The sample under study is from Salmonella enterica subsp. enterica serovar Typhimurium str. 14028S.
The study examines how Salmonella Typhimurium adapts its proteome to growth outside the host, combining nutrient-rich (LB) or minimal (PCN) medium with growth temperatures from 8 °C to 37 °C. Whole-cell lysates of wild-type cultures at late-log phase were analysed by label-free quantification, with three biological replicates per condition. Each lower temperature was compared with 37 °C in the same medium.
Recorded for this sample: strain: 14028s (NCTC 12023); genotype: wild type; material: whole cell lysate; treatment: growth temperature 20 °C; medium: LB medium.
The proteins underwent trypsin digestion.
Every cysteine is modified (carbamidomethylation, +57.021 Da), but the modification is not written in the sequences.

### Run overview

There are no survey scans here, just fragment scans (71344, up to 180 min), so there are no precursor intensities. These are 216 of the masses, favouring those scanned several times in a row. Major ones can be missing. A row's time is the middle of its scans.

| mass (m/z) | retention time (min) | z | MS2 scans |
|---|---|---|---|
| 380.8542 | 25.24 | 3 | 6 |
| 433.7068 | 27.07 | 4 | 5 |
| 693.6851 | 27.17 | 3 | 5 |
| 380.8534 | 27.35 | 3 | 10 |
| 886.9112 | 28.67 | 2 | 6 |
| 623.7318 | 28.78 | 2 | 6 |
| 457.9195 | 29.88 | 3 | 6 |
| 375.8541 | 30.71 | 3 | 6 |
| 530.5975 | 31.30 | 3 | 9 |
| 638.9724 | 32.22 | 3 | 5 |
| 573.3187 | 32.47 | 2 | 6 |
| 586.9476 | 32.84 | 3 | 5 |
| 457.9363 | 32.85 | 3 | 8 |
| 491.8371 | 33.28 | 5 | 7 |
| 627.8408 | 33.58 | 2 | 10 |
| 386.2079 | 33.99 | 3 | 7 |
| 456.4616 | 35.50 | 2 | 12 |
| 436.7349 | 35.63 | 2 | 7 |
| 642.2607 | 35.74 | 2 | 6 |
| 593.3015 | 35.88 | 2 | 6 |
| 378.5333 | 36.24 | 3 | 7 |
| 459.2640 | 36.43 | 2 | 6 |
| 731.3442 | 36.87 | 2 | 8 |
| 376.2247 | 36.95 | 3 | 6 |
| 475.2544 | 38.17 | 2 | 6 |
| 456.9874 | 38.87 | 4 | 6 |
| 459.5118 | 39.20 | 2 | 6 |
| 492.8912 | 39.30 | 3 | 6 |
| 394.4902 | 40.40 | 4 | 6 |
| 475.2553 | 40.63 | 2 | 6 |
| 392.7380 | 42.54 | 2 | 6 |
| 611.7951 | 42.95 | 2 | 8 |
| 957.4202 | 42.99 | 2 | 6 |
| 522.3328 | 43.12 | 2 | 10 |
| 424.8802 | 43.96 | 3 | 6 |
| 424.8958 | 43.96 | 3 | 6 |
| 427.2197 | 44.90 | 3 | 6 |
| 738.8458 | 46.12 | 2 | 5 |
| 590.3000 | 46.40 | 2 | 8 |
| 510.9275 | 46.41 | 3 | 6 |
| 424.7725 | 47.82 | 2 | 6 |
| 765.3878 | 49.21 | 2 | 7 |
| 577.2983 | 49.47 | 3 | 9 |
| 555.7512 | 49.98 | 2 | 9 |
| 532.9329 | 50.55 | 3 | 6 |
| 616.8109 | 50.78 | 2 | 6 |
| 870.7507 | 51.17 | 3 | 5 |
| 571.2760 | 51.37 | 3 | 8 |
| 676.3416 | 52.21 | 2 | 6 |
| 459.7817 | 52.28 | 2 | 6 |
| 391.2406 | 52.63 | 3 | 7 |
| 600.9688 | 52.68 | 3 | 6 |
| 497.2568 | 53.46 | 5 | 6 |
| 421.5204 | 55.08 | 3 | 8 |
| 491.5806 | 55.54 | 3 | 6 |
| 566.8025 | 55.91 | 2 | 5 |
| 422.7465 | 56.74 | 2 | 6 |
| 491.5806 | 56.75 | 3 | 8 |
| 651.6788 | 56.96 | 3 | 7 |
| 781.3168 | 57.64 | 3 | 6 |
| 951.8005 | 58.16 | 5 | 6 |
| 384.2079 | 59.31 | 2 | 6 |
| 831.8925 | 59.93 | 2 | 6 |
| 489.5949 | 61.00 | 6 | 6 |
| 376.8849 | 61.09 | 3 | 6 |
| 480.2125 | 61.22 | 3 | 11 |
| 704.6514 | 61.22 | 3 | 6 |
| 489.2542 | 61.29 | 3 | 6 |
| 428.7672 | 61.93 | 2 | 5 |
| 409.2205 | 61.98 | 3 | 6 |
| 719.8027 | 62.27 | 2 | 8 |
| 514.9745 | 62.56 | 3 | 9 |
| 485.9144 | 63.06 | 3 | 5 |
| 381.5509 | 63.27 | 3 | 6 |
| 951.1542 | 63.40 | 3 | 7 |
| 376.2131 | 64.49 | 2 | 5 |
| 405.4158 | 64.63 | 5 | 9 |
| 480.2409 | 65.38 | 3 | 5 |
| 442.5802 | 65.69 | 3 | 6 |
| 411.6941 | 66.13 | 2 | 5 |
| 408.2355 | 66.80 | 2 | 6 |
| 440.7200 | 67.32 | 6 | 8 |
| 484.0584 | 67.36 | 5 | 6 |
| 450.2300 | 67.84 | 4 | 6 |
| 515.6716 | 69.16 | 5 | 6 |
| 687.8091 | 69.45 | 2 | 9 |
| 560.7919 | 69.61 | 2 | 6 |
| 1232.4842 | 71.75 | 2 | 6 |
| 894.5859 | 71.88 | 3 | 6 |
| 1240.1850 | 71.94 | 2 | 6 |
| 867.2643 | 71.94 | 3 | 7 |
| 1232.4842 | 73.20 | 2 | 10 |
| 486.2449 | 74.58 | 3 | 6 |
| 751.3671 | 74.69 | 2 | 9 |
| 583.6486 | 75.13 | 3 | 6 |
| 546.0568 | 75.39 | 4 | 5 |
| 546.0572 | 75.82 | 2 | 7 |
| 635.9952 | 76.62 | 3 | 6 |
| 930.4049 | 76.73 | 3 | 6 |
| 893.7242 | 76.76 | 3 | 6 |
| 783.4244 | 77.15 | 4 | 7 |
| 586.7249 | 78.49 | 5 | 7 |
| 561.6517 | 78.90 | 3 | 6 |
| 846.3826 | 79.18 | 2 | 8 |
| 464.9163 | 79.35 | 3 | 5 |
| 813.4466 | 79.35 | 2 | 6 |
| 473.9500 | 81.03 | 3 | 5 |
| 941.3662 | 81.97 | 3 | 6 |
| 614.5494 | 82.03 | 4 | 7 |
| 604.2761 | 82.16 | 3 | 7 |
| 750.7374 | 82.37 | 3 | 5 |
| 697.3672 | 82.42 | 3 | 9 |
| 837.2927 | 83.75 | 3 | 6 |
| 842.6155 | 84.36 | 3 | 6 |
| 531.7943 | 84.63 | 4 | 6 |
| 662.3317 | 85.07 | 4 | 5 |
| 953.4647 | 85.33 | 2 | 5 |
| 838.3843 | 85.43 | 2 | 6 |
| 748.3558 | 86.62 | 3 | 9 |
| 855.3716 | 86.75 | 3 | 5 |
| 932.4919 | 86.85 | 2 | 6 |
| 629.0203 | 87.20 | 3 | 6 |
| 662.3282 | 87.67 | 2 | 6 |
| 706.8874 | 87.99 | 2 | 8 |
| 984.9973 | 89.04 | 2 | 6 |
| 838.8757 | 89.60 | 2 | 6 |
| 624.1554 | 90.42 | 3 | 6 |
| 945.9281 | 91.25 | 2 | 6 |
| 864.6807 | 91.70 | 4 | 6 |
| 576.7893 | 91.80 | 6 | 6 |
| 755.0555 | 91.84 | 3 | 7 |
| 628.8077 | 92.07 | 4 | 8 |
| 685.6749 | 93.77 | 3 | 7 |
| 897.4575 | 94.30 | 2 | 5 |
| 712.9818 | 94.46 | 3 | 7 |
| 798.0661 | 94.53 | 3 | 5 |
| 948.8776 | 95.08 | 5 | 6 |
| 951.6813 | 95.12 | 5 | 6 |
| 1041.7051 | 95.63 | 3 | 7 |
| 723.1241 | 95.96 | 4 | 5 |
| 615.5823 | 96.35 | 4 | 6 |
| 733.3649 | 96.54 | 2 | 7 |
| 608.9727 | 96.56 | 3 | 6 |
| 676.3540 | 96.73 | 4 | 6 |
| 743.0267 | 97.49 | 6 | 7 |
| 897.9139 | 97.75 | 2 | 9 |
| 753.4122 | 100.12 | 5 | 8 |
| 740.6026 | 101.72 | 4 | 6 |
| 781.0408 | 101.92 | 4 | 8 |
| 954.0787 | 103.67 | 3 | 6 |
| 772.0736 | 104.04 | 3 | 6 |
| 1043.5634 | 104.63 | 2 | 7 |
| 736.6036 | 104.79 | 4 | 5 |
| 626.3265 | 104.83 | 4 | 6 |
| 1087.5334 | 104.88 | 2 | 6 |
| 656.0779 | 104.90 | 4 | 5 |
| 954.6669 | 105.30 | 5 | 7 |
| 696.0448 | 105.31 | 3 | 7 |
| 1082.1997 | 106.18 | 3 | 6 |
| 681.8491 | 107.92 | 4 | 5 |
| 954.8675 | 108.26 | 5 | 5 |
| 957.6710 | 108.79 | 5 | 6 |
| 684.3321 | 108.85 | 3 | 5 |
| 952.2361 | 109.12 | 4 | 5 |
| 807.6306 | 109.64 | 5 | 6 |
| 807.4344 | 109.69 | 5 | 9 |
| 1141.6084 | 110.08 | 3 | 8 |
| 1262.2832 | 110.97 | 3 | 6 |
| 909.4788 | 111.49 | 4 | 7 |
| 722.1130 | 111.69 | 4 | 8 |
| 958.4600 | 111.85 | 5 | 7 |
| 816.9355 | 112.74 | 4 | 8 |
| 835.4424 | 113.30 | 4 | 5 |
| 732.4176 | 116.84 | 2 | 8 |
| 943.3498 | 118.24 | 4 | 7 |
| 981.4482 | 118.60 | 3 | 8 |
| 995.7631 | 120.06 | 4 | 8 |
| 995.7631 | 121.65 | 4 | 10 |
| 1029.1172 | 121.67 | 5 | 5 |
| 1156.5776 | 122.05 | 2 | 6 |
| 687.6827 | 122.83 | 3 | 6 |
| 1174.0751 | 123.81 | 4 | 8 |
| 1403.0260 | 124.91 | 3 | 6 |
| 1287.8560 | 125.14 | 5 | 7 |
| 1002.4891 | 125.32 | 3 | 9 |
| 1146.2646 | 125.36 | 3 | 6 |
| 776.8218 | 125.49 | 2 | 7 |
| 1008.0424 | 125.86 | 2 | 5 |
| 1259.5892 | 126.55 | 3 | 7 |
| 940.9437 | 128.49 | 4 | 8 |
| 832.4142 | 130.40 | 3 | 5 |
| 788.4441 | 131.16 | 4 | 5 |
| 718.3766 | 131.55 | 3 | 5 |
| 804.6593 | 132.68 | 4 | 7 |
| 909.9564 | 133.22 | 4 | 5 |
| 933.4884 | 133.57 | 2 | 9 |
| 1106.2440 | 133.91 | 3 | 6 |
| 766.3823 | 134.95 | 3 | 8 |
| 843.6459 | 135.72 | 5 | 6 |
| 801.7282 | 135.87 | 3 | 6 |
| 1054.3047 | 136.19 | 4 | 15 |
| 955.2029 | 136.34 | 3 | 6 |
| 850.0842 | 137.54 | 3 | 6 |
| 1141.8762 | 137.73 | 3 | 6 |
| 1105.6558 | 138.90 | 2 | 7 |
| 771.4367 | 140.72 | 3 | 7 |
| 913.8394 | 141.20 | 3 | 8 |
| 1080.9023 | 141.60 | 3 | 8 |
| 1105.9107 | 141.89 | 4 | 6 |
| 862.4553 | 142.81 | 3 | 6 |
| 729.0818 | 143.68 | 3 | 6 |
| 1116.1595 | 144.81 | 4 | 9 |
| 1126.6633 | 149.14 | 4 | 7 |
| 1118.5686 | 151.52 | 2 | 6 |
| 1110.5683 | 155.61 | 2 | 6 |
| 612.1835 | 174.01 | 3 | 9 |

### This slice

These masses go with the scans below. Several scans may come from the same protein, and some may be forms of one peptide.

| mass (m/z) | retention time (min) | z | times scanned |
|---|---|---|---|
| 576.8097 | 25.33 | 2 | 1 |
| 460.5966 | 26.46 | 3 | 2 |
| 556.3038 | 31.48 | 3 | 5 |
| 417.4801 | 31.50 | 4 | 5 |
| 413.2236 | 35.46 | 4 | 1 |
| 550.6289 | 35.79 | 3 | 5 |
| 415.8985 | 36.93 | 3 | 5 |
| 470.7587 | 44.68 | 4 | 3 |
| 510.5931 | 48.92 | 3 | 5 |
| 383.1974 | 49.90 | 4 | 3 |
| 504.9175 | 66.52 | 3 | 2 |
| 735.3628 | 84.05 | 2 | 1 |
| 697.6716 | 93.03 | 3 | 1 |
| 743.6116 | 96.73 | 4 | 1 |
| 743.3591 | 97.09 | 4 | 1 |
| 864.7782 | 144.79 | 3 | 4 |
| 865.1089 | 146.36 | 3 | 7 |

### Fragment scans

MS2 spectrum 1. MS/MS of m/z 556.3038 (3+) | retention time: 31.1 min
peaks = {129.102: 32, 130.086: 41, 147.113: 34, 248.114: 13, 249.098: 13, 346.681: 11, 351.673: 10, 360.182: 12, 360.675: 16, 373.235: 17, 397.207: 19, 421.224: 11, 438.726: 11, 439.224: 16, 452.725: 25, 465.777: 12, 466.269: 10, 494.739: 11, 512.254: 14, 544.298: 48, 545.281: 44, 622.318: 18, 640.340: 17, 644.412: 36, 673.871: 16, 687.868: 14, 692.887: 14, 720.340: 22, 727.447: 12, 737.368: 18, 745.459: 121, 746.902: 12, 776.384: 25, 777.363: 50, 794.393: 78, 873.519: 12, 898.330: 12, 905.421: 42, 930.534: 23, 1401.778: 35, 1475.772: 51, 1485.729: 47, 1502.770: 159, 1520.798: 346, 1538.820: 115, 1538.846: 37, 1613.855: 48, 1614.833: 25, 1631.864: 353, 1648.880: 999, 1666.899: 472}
Interpretation: QHRVSEGQTVRLEK
Posterior probability: 99%
Next best: none
Explained peaks: [(147.113, "y1 +K"), (644.412, "y5"), (745.459, "y6 +T"), (373.235, "y6 2+"), (873.519, "y7 +Q"), (930.534, "y8 +G"), (465.777, "y8 2+"), (1401.778, "y12"), (1538.846, "y13 +H"), (737.368, "b6"), (794.393, "b7 +G"), (512.254, "b9 2+ +QT"), (1520.798, "b13"), (129.102, "y1-H2O"), (130.086, "y1-NH3"), (727.447, "y6-H2O"), (692.887, "y12-NH3 2+"), (248.114, "b2-H2O"), (249.098, "b2-NH3"), (720.340, "b6-NH3"), (360.182, "b6-H2O 2+"), (360.675, "b6-NH3 2+"), (776.384, "b7-H2O"), (777.363, "b7-NH3"), (905.421, "b8-NH3"), (452.725, "b8-H2O 2+"), (687.868, "b12-NH3 2+"), (1666.899, "precursor")]

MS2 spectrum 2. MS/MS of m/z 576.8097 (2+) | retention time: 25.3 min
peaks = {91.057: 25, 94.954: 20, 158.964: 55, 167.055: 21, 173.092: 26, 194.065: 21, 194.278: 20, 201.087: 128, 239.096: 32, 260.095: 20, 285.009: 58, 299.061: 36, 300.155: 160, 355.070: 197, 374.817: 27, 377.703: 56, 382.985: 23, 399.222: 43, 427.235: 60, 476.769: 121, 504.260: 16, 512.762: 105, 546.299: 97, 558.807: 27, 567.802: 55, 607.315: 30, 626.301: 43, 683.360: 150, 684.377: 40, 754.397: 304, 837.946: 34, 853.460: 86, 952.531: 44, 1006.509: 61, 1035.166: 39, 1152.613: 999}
Interpretation: AEVVAHGRGEK
Posterior probability: 99%
Next best: none
Explained peaks: [(546.299, "y5"), (683.360, "y6 +H"), (754.397, "y7 +A"), (377.703, "y7 2+"), (853.460, "y8 +V"), (427.235, "y8 2+"), (952.531, "y9 +V"), (476.769, "y9 2+"), (201.087, "b2 +AE"), (300.155, "b3 +V"), (399.222, "b4 +V"), (607.315, "b6 +AH"), (1006.509, "b10"), (173.092, "a2"), (567.802, "precursor-H2O 2+"), (1152.613, "precursor")]

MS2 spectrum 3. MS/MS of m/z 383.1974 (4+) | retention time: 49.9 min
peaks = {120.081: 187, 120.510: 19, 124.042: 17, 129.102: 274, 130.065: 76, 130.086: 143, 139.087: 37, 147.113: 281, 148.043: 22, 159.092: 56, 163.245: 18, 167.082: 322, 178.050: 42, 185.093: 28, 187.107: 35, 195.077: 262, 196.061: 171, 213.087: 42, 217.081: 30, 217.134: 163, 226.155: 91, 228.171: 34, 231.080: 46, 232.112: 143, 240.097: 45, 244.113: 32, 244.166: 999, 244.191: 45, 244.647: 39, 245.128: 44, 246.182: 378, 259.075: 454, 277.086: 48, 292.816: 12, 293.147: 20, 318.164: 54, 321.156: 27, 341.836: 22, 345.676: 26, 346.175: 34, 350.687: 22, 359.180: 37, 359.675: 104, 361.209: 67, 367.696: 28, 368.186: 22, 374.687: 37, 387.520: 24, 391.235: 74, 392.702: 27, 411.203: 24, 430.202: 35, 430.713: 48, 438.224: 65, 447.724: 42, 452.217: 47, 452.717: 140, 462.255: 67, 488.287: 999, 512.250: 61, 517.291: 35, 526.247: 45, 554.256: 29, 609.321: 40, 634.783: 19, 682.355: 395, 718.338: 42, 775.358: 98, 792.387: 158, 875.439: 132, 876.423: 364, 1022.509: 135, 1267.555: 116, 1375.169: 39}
Interpretation: QQGHRQWFTDVK
Posterior probability: 99%
Next best: none
Explained peaks: [(147.113, "y1 +K"), (246.182, "y2 +V"), (361.209, "y3 +D"), (462.255, "y4 +T"), (609.321, "y5 +F"), (368.186, "b6 2+"), (129.102, "y1-H2O"), (130.086, "y1-NH3"), (228.171, "y2-H2O"), (240.097, "b2-NH3"), (718.338, "b6-NH3"), (359.180, "b6-H2O 2+"), (359.675, "b6-NH3 2+"), (452.217, "b7-H2O 2+"), (452.717, "b7-NH3 2+"), (526.247, "b8-NH3 2+"), (1267.555, "b10-NH3"), (120.081, "imm F"), (159.092, "imm W")]

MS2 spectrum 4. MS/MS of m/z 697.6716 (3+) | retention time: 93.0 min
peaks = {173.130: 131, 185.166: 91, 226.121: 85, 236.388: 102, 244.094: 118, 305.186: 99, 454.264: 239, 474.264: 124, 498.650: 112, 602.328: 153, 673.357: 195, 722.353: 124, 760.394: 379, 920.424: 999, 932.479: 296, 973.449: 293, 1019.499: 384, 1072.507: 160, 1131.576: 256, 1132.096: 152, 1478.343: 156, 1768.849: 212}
Interpretation: LTQQCGLDGVVCSAQEAVR
Posterior probability: 90%
Next best: none
Explained peaks: [(474.264, "y4"), (602.328, "y5 +Q"), (673.357, "y6 +A"), (760.394, "y7 +S"), (920.424, "y8 +C"), (1019.499, "y9 +V"), (973.449, "b9"), (1072.507, "b10 +V"), (722.353, "y14-NH3 2+")]

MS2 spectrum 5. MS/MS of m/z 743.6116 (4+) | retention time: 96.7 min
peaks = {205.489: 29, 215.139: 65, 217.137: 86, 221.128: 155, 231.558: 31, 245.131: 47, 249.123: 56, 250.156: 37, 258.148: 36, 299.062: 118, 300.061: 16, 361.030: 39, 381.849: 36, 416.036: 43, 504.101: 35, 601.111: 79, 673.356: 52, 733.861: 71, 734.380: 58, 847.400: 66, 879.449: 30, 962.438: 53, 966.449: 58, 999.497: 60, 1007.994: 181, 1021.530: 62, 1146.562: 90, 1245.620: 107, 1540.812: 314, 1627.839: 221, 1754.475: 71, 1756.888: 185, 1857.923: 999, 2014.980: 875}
Interpretation: TFTASSSSCAITESPVVVALDYHERDK as its M+1 isotope
Posterior probability: 90%
Next best: none
Explained peaks: [(847.400, "y6"), (962.438, "y7 +D"), (1146.562, "y9 +AL"), (1245.620, "y10 +V"), (1540.812, "y13 +PVV"), (1627.839, "y14 +S"), (1756.888, "y15 +E"), (1857.923, "y16 +T"), (1021.530, "y18 2+ +AI"), (249.123, "b2 +TF"), (221.128, "a2"), (215.139, "int(IT)")]

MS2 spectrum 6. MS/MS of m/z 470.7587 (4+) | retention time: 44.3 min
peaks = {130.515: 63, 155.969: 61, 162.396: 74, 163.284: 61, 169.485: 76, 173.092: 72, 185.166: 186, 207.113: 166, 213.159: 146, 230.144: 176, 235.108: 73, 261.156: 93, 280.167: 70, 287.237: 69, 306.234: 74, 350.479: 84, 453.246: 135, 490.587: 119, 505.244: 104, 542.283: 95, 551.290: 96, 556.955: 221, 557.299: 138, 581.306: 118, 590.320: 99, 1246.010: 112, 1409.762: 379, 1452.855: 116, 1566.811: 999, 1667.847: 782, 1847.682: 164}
Interpretation: LVTPGIRPAGSEAGDQRR
Posterior probability: 60%
Next best: none
Explained peaks: [(230.144, "y3 2+ +QRR"), (490.587, "y14 3+"), (1566.811, "y15 +P"), (1667.847, "y16 +T"), (213.159, "b2 +LV"), (581.306, "b12-NH3 2+"), (185.166, "a2")]

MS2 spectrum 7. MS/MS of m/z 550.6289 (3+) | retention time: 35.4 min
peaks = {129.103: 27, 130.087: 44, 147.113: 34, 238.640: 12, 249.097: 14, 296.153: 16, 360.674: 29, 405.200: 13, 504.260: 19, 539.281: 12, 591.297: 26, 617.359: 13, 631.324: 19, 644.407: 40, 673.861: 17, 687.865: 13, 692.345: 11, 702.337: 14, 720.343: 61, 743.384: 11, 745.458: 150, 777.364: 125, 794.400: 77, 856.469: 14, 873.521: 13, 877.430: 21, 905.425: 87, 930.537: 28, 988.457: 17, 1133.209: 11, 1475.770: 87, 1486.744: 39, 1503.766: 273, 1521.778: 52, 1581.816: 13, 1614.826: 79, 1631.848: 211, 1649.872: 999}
Relative to scan 1, the neutral mass is about 17.02 Da lighter. Shared peaks include that scan's y1, y5, y6, y7 and y8. Shifted by that mass: that scan's b6 to 720.343, b7 to 777.364, b13 to 1503.766.
Interpretation: (-17.03)-QHRVSEGQTVRLEK
Posterior probability: 99%
Next best: none
Explained peaks: [(147.113, "y1 +K"), (644.407, "y5"), (745.458, "y6 +T"), (873.521, "y7 +Q"), (930.537, "y8 +G"), (249.097, "b2 +(-17.03)-QH"), (405.200, "b3 +R"), (591.297, "b5 +VS"), (296.153, "b5 2+"), (720.343, "b6 +E"), (360.674, "b6 2+"), (777.364, "b7 +G"), (905.425, "b8 +Q"), (631.324, "b11 2+ +TVR"), (687.865, "b12 2+ +L"), (1503.766, "b13 +E"), (129.103, "y1-H2O"), (130.087, "y1-NH3"), (702.337, "b6-H2O"), (988.457, "b9-H2O"), (1486.744, "b13-NH3"), (743.384, "b13-H2O 2+"), (692.345, "a6"), (877.430, "a8"), (1475.770, "a13"), (1649.872, "precursor")]

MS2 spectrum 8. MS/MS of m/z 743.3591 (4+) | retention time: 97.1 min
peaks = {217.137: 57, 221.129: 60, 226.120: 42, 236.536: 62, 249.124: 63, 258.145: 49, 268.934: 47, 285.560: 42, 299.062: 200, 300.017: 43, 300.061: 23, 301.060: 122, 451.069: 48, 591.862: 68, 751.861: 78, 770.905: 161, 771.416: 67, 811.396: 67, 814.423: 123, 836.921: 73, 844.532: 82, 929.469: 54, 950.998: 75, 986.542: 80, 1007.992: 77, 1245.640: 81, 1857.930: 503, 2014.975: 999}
Interpretation: TFTASSSSCAITESPVVVALDYHERDK
Posterior probability: 60%
Next best: none
Explained peaks: [(1245.640, "y10"), (770.905, "y13 2+ +PVV"), (814.423, "y14 2+ +S"), (1857.930, "y16 +TE"), (929.469, "y16 2+"), (249.124, "b2 +TF"), (221.129, "a2")]

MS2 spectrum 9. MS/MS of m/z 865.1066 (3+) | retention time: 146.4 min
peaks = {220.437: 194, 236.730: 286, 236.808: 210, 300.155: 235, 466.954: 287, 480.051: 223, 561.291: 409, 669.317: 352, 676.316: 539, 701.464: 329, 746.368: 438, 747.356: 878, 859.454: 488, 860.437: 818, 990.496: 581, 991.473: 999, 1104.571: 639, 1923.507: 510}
Interpretation: LDIATGETIEFAEVLMIAN(+0.98)GEEVK
Posterior probability: 90%
Next best: none
Explained peaks: [(561.291, "y5"), (676.316, "y6 +N(+0.98)"), (747.356, "y7 +A"), (860.437, "y8 +I"), (991.473, "y9 +M"), (1104.571, "y10 +L"), (300.155, "int(DIA)")]

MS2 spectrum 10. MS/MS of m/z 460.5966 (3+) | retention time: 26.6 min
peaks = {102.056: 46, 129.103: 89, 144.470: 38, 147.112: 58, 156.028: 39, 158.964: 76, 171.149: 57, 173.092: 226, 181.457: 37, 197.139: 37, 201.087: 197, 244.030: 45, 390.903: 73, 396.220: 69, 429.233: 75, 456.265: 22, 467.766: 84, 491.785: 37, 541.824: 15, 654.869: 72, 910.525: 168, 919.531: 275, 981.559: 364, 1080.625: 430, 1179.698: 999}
Against scan 2, this peptide measures about 227.16 Da heavier. Shared peaks include scan 2's b2. Moved by the same mass: scan 2's y6 to 910.525 (y8 here), y7 to 981.559 (y9 here), y8 to 1080.625 (y10 here), y9 to 1179.698 (y11 here).
Interpretation: AEVVAHGRGEKVK
Posterior probability: 99%
Next best: none
Explained peaks: [(147.112, "y1 +K"), (910.525, "y8"), (981.559, "y9 +A"), (1080.625, "y10 +V"), (1179.698, "y11 +V"), (654.869, "y12 2+ +E"), (201.087, "b2 +AE"), (129.103, "y1-H2O"), (173.092, "a2"), (102.056, "imm E")]

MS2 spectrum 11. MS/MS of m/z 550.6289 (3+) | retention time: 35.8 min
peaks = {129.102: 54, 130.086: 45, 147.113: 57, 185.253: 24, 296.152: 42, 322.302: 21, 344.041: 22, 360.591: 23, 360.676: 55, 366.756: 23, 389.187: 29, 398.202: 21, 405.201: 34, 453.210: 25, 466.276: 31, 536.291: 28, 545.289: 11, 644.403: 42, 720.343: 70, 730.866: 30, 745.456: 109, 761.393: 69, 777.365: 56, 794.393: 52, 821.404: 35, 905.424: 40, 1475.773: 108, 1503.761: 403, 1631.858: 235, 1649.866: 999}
The same precursor as scan 7 and at about the same time. The peaks in common include scan 7's b6, b6 2+, b7, b8, b13, y1, y5 and y6.
Interpretation: (-17.03)-QHRVSEGQTVRLEK
Posterior probability: 99%
Next best: none
Explained peaks: [(147.113, "y1 +K"), (644.403, "y5"), (745.456, "y6 +T"), (405.201, "b3 +(-17.03)-QHR"), (296.152, "b5 2+ +VS"), (720.343, "b6 +E"), (360.676, "b6 2+"), (777.365, "b7 +G"), (389.187, "b7 2+"), (905.424, "b8 +Q"), (453.210, "b8 2+"), (1503.761, "b13"), (129.102, "y1-H2O"), (130.086, "y1-NH3"), (1475.773, "a13"), (1649.866, "precursor")]

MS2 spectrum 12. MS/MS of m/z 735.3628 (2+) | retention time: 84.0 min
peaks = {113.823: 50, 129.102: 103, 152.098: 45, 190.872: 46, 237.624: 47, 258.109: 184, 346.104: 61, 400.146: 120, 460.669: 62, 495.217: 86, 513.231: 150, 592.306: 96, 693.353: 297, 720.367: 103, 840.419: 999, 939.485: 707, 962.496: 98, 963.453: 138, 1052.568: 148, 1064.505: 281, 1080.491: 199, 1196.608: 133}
Interpretation: SDAGSLVFTSSSVGR
Posterior probability: 90%
Next best: none
Explained peaks: [(592.306, "y6"), (693.353, "y7 +T"), (840.419, "y8 +F"), (939.485, "y9 +V"), (1052.568, "y10 +L"), (1196.608, "y12 +GS"), (400.146, "b5-H2O"), (513.231, "b6-H2O")]
Likely also present: AADM(+15.99)TGADIEAMTR/2 at m/z 734.82, with b3 258.109, y6 720.367, y9 963.453, y10 1064.505

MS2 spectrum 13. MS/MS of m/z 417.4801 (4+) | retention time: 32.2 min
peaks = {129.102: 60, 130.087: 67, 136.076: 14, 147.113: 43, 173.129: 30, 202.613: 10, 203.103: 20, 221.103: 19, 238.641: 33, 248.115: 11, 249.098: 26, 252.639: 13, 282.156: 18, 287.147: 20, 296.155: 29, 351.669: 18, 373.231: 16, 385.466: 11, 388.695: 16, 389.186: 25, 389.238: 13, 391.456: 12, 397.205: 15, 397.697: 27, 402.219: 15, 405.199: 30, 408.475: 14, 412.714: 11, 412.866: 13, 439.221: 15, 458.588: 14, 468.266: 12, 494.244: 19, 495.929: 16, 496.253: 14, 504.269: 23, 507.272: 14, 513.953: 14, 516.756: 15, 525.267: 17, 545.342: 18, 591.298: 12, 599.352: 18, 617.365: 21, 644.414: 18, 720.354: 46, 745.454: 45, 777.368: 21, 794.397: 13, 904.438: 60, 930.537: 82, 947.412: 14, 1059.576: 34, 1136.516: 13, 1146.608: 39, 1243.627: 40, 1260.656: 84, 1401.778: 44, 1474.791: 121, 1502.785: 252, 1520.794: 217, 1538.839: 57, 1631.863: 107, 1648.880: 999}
The same neutral mass as scan 1, at another charge. Recurring here: that scan's b13, y1, y5, y6, y6 2+, y8, y12 and y13.
Interpretation: QHRVSEGQTVRLEK
Posterior probability: 99%
Next best: none
Explained peaks: [(147.113, "y1 +K"), (389.238, "y3 +LE"), (545.342, "y4 +R"), (644.414, "y5 +V"), (745.454, "y6 +T"), (373.231, "y6 2+"), (930.537, "y8 +GQ"), (1059.576, "y9 +E"), (1146.608, "y10 +S"), (1401.778, "y12 +RV"), (1538.839, "y13 +H"), (385.466, "y13 4+"), (794.397, "b7"), (397.697, "b7 2+"), (1520.794, "b13"), (129.102, "y1-H2O"), (130.087, "y1-NH3"), (248.115, "b2-H2O"), (249.098, "b2-NH3"), (405.199, "b3-NH3"), (202.613, "b3-H2O 2+"), (203.103, "b3-NH3 2+"), (504.269, "b4-NH3"), (252.639, "b4-NH3 2+"), (591.298, "b5-NH3"), (296.155, "b5-NH3 2+"), (777.368, "b7-NH3"), (388.695, "b7-H2O 2+"), (389.186, "b7-NH3 2+"), (904.438, "b8-H2O"), (1260.656, "b11-H2O"), (1502.785, "b13-H2O")]

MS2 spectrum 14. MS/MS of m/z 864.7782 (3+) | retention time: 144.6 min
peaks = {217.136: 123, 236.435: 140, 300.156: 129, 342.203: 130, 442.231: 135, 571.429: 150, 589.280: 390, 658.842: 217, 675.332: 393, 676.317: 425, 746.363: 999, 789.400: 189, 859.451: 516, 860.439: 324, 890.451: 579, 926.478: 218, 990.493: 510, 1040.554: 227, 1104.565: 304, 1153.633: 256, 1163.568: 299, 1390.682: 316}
Compared with scan 9, the neutral mass is about 0.99 Da lighter. Shifted by that mass: that scan's y6 to 675.332, y7 to 746.363, y8 to 859.451, y9 to 990.493.
Interpretation: LDIATGETIEFAEVLMIANGEEVK
Posterior probability: 90%
Next best: none
Explained peaks: [(675.332, "y6"), (746.363, "y7 +A"), (859.451, "y8 +I"), (990.493, "y9 +M"), (342.203, "b3 +LDI"), (1390.682, "b13"), (300.156, "int(DIA)")]

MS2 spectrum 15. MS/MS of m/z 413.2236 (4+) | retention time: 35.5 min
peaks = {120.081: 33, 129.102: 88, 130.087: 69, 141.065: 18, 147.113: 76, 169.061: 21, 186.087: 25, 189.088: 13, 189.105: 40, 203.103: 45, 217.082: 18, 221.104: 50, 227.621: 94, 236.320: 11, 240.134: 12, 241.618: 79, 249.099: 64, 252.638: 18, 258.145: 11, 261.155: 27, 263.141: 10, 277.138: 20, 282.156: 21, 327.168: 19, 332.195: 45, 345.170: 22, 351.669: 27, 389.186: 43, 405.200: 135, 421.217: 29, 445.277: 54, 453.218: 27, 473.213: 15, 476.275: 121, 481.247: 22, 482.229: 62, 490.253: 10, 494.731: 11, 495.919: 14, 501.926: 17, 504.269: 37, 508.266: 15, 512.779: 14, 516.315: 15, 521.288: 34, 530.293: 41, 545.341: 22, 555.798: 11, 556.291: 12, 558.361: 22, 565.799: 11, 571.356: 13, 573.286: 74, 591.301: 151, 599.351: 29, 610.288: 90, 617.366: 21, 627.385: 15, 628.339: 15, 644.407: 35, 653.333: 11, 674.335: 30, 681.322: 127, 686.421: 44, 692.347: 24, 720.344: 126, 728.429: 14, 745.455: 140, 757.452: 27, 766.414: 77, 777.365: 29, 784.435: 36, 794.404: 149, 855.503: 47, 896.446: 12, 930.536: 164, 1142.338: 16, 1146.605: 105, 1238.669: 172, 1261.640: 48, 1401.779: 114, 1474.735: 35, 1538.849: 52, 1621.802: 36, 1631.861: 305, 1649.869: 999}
Same neutral mass as scan 7, at another charge and at about the same time. Recurring here: scan 7's b3, b5, b6, b7, y1, y5, y6 and y8.
Interpretation: (-17.03)-QHRVSEGQTVRLEK
Posterior probability: 99%
Next best: none
Explained peaks: [(147.113, "y1 +K"), (545.341, "y4 +RLE"), (644.407, "y5 +V"), (745.455, "y6 +T"), (930.536, "y8 +GQ"), (530.293, "y9 2+ +E"), (1146.605, "y10 +S"), (1401.779, "y12 +RV"), (1538.849, "y13 +H"), (249.099, "b2 +(-17.03)-QH"), (405.200, "b3 +R"), (203.103, "b3 2+"), (504.269, "b4 +V"), (252.638, "b4 2+"), (591.301, "b5 +S"), (720.344, "b6 +E"), (777.365, "b7 +G"), (389.186, "b7 2+"), (453.218, "b8 2+ +Q"), (1261.640, "b11 +TVR"), (421.217, "b11 3+"), (501.926, "b13 3+ +LE"), (129.102, "y1-H2O"), (130.087, "y1-NH3"), (258.145, "y2-H2O"), (627.385, "y5-NH3"), (728.429, "y6-NH3"), (855.503, "y7-H2O"), (521.288, "y9-H2O 2+"), (573.286, "b5-H2O"), (351.669, "b6-H2O 2+"), (494.731, "b9-H2O 2+"), (221.104, "a2"), (476.275, "a4"), (692.347, "a6"), (1649.869, "precursor")]
Likely also present: RMGHAGAIIAGGK/3 at m/z 413.56, with y3 261.155, y4 332.195, b3 345.170, y5 445.277, b4 482.229, y6 558.361, b6 610.288, b7 681.322, y8 686.421, y9 757.452, b8 794.404

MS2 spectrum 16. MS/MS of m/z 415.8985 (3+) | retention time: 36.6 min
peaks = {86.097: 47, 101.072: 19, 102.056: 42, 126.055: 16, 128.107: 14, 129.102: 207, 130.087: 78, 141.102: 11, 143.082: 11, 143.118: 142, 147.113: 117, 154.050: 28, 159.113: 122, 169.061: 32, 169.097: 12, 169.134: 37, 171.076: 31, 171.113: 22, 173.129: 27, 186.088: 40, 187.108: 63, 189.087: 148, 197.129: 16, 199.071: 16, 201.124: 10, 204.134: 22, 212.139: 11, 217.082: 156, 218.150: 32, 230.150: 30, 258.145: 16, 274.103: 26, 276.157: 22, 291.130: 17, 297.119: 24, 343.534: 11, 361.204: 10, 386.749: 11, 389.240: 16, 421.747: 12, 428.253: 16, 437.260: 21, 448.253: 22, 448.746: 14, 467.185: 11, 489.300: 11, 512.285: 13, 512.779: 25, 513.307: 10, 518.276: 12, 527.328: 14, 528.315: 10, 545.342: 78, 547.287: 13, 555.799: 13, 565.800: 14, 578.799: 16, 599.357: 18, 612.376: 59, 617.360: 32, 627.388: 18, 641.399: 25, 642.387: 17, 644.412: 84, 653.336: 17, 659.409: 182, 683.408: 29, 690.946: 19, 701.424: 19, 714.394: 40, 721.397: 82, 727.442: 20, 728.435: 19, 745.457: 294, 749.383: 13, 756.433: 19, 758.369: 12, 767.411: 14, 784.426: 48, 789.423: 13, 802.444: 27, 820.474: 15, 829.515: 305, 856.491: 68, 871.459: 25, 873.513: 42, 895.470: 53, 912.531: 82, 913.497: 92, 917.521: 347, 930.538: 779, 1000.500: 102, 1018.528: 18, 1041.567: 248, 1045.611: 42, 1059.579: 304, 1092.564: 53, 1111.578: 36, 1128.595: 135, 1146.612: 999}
Compared with scan 1, the neutral mass is about 421.22 Da lighter. The peaks in common include scan 1's y1, y5, y6, y7 and y8.
Interpretation: VSEGQTVRLEK
Posterior probability: 99%
Next best: none
Explained peaks: [(147.113, "y1 +K"), (276.157, "y2 +E"), (389.240, "y3 +L"), (545.342, "y4 +R"), (644.412, "y5 +V"), (745.457, "y6 +T"), (873.513, "y7 +Q"), (437.260, "y7 2+"), (930.538, "y8 +G"), (1059.579, "y9 +E"), (1146.612, "y10 +S"), (187.108, "b2 +VS"), (129.102, "y1-H2O"), (130.087, "y1-NH3"), (258.145, "y2-H2O"), (527.328, "y4-H2O"), (528.315, "y4-NH3"), (627.388, "y5-NH3"), (727.442, "y6-H2O"), (728.435, "y6-NH3"), (856.491, "y7-NH3"), (428.253, "y7-H2O 2+"), (912.531, "y8-H2O"), (1041.567, "y9-H2O"), (1128.595, "y10-H2O"), (169.097, "b2-H2O"), (159.113, "a2"), (173.129, "int(TV-CO)"), (186.088, "int(GQ)"), (189.087, "int(SE-CO)"), (199.071, "int(SE-H2O)"), (201.124, "int(TV)"), (217.082, "int(SE)"), (274.103, "int(SEG)"), (86.097, "imm L/I"), (101.072, "imm Q"), (102.056, "imm E")]

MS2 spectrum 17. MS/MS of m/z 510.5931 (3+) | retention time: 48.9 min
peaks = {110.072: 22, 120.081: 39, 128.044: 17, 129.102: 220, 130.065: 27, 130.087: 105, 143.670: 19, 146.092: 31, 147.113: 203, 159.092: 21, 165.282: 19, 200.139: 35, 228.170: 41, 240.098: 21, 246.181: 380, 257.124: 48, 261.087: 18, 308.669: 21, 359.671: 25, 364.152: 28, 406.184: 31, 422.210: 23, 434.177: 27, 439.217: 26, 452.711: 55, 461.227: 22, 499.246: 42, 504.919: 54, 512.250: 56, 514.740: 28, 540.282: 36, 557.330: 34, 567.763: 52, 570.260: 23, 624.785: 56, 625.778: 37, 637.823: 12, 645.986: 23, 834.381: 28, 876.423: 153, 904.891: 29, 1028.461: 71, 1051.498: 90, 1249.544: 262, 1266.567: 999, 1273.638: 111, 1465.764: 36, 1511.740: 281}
Interpretation: QQGHRQWFTDVK
Posterior probability: 90%
Next best: none
Explained peaks: [(147.113, "y1 +K"), (246.181, "y2 +V"), (540.282, "y8 2+"), (1273.638, "y10 +GH"), (257.124, "b2 +QQ"), (461.227, "b7 2+"), (129.102, "y1-H2O"), (130.087, "y1-NH3"), (228.170, "y2-H2O"), (240.098, "b2-NH3"), (434.177, "b4-NH3"), (359.671, "b6-NH3 2+"), (452.711, "b7-NH3 2+"), (1051.498, "b8-NH3"), (1266.567, "b10-H2O"), (504.919, "precursor-NH3 3+"), (364.152, "int(FTD)"), (110.072, "imm H"), (120.081, "imm F"), (159.092, "imm W")]

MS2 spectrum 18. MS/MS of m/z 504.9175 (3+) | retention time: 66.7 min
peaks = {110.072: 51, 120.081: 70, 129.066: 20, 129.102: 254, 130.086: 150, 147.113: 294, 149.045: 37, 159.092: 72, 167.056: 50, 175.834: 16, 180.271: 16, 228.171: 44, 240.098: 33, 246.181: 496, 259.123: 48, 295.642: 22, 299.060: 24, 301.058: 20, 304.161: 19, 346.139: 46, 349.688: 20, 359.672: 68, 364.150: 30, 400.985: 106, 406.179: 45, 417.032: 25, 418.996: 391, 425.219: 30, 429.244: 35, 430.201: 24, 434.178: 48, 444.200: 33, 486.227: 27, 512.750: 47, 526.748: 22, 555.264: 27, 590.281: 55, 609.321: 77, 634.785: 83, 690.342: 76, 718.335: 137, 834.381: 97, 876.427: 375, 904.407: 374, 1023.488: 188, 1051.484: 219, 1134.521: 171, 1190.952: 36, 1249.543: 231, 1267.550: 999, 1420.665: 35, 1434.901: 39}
Relative to scan 17, this peptide measures about 17.03 Da lighter. Shared peaks include that scan's y1 and y2. Shifted by that mass: scan 17's b2 to 240.098.
Interpretation: (-17.03)-QQGHRQWFTDVK
Posterior probability: 99%
Next best: none
Explained peaks: [(147.113, "y1 +K"), (246.181, "y2 +V"), (609.321, "y5 +FTD"), (425.219, "y10 3+"), (240.098, "b2 +(-17.03)-QQ"), (434.178, "b4 +GH"), (590.281, "b5 +R"), (295.642, "b5 2+"), (718.335, "b6 +Q"), (359.672, "b6 2+"), (904.407, "b7 +W"), (1051.484, "b8 +F"), (1267.550, "b10 +TD"), (129.102, "y1-H2O"), (130.086, "y1-NH3"), (228.171, "y2-H2O"), (444.200, "b7-NH3 2+"), (1134.521, "b9-H2O"), (1249.543, "b10-H2O"), (690.342, "a6"), (876.427, "a7"), (1023.488, "a8"), (346.139, "int(FTD-H2O)"), (364.150, "int(FTD)"), (110.072, "imm H"), (120.081, "imm F"), (159.092, "imm W")]

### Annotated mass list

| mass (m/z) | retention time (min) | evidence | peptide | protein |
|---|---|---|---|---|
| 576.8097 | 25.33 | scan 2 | AEVVAHGRGEK | rplU |
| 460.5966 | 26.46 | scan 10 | AEVVAHGRGEKVK | rplU |
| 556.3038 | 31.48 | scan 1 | QHRVSEGQTVRLEK | rplU |
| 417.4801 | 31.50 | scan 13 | QHRVSEGQTVRLEK | rplU |
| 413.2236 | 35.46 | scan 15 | (-17.03)-QHRVSEGQTVRLEK | rplU |
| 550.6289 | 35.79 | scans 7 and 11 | (-17.03)-QHRVSEGQTVRLEK | rplU |
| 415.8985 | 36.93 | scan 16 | VSEGQTVRLEK | rplU |
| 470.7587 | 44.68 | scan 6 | LVTPGIRPAGSEAGDQRR (uncertain) | pyrF, if the peptide is right |
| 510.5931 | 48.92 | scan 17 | QQGHRQWFTDVK | rplU |
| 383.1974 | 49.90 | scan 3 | QQGHRQWFTDVK | rplU |
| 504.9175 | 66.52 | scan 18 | (-17.03)-QQGHRQWFTDVK | rplU |
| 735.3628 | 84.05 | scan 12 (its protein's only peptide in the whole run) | SDAGSLVFTSSSVGR | yciK (rests on one peptide) |
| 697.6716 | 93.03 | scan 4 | LTQQCGLDGVVCSAQEAVR | pyrF |
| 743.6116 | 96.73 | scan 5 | TFTASSSSCAITESPVVVALDYHERDK as its M+1 isotope | pyrF |
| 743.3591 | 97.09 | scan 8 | TFTASSSSCAITESPVVVALDYHERDK (uncertain) | pyrF, if the peptide is right |
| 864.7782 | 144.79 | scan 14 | LDIATGETIEFAEVLMIANGEEVK | rplU |
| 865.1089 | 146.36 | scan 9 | LDIATGETIEFAEVLMIAN(+0.98)GEEVK | rplU |

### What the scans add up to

- Scans 1, 2, 3, 7, 9, 10, 11, 13, 14, 15, 16, 17 and 18: 6 peptides of Large ribosomal subunit protein bL21 (rplU, Q7CPP7). These scans cover residues 11-48, 61-73 and 86-97 of its 103 residues.
- Scans 4 and 5: 2 peptides of Orotidine 5'-phosphate decarboxylase (pyrF, P07691). These scans cover residues 2-28 and 157-175 of its 245 residues. Scans 6 and 8 may belong here too.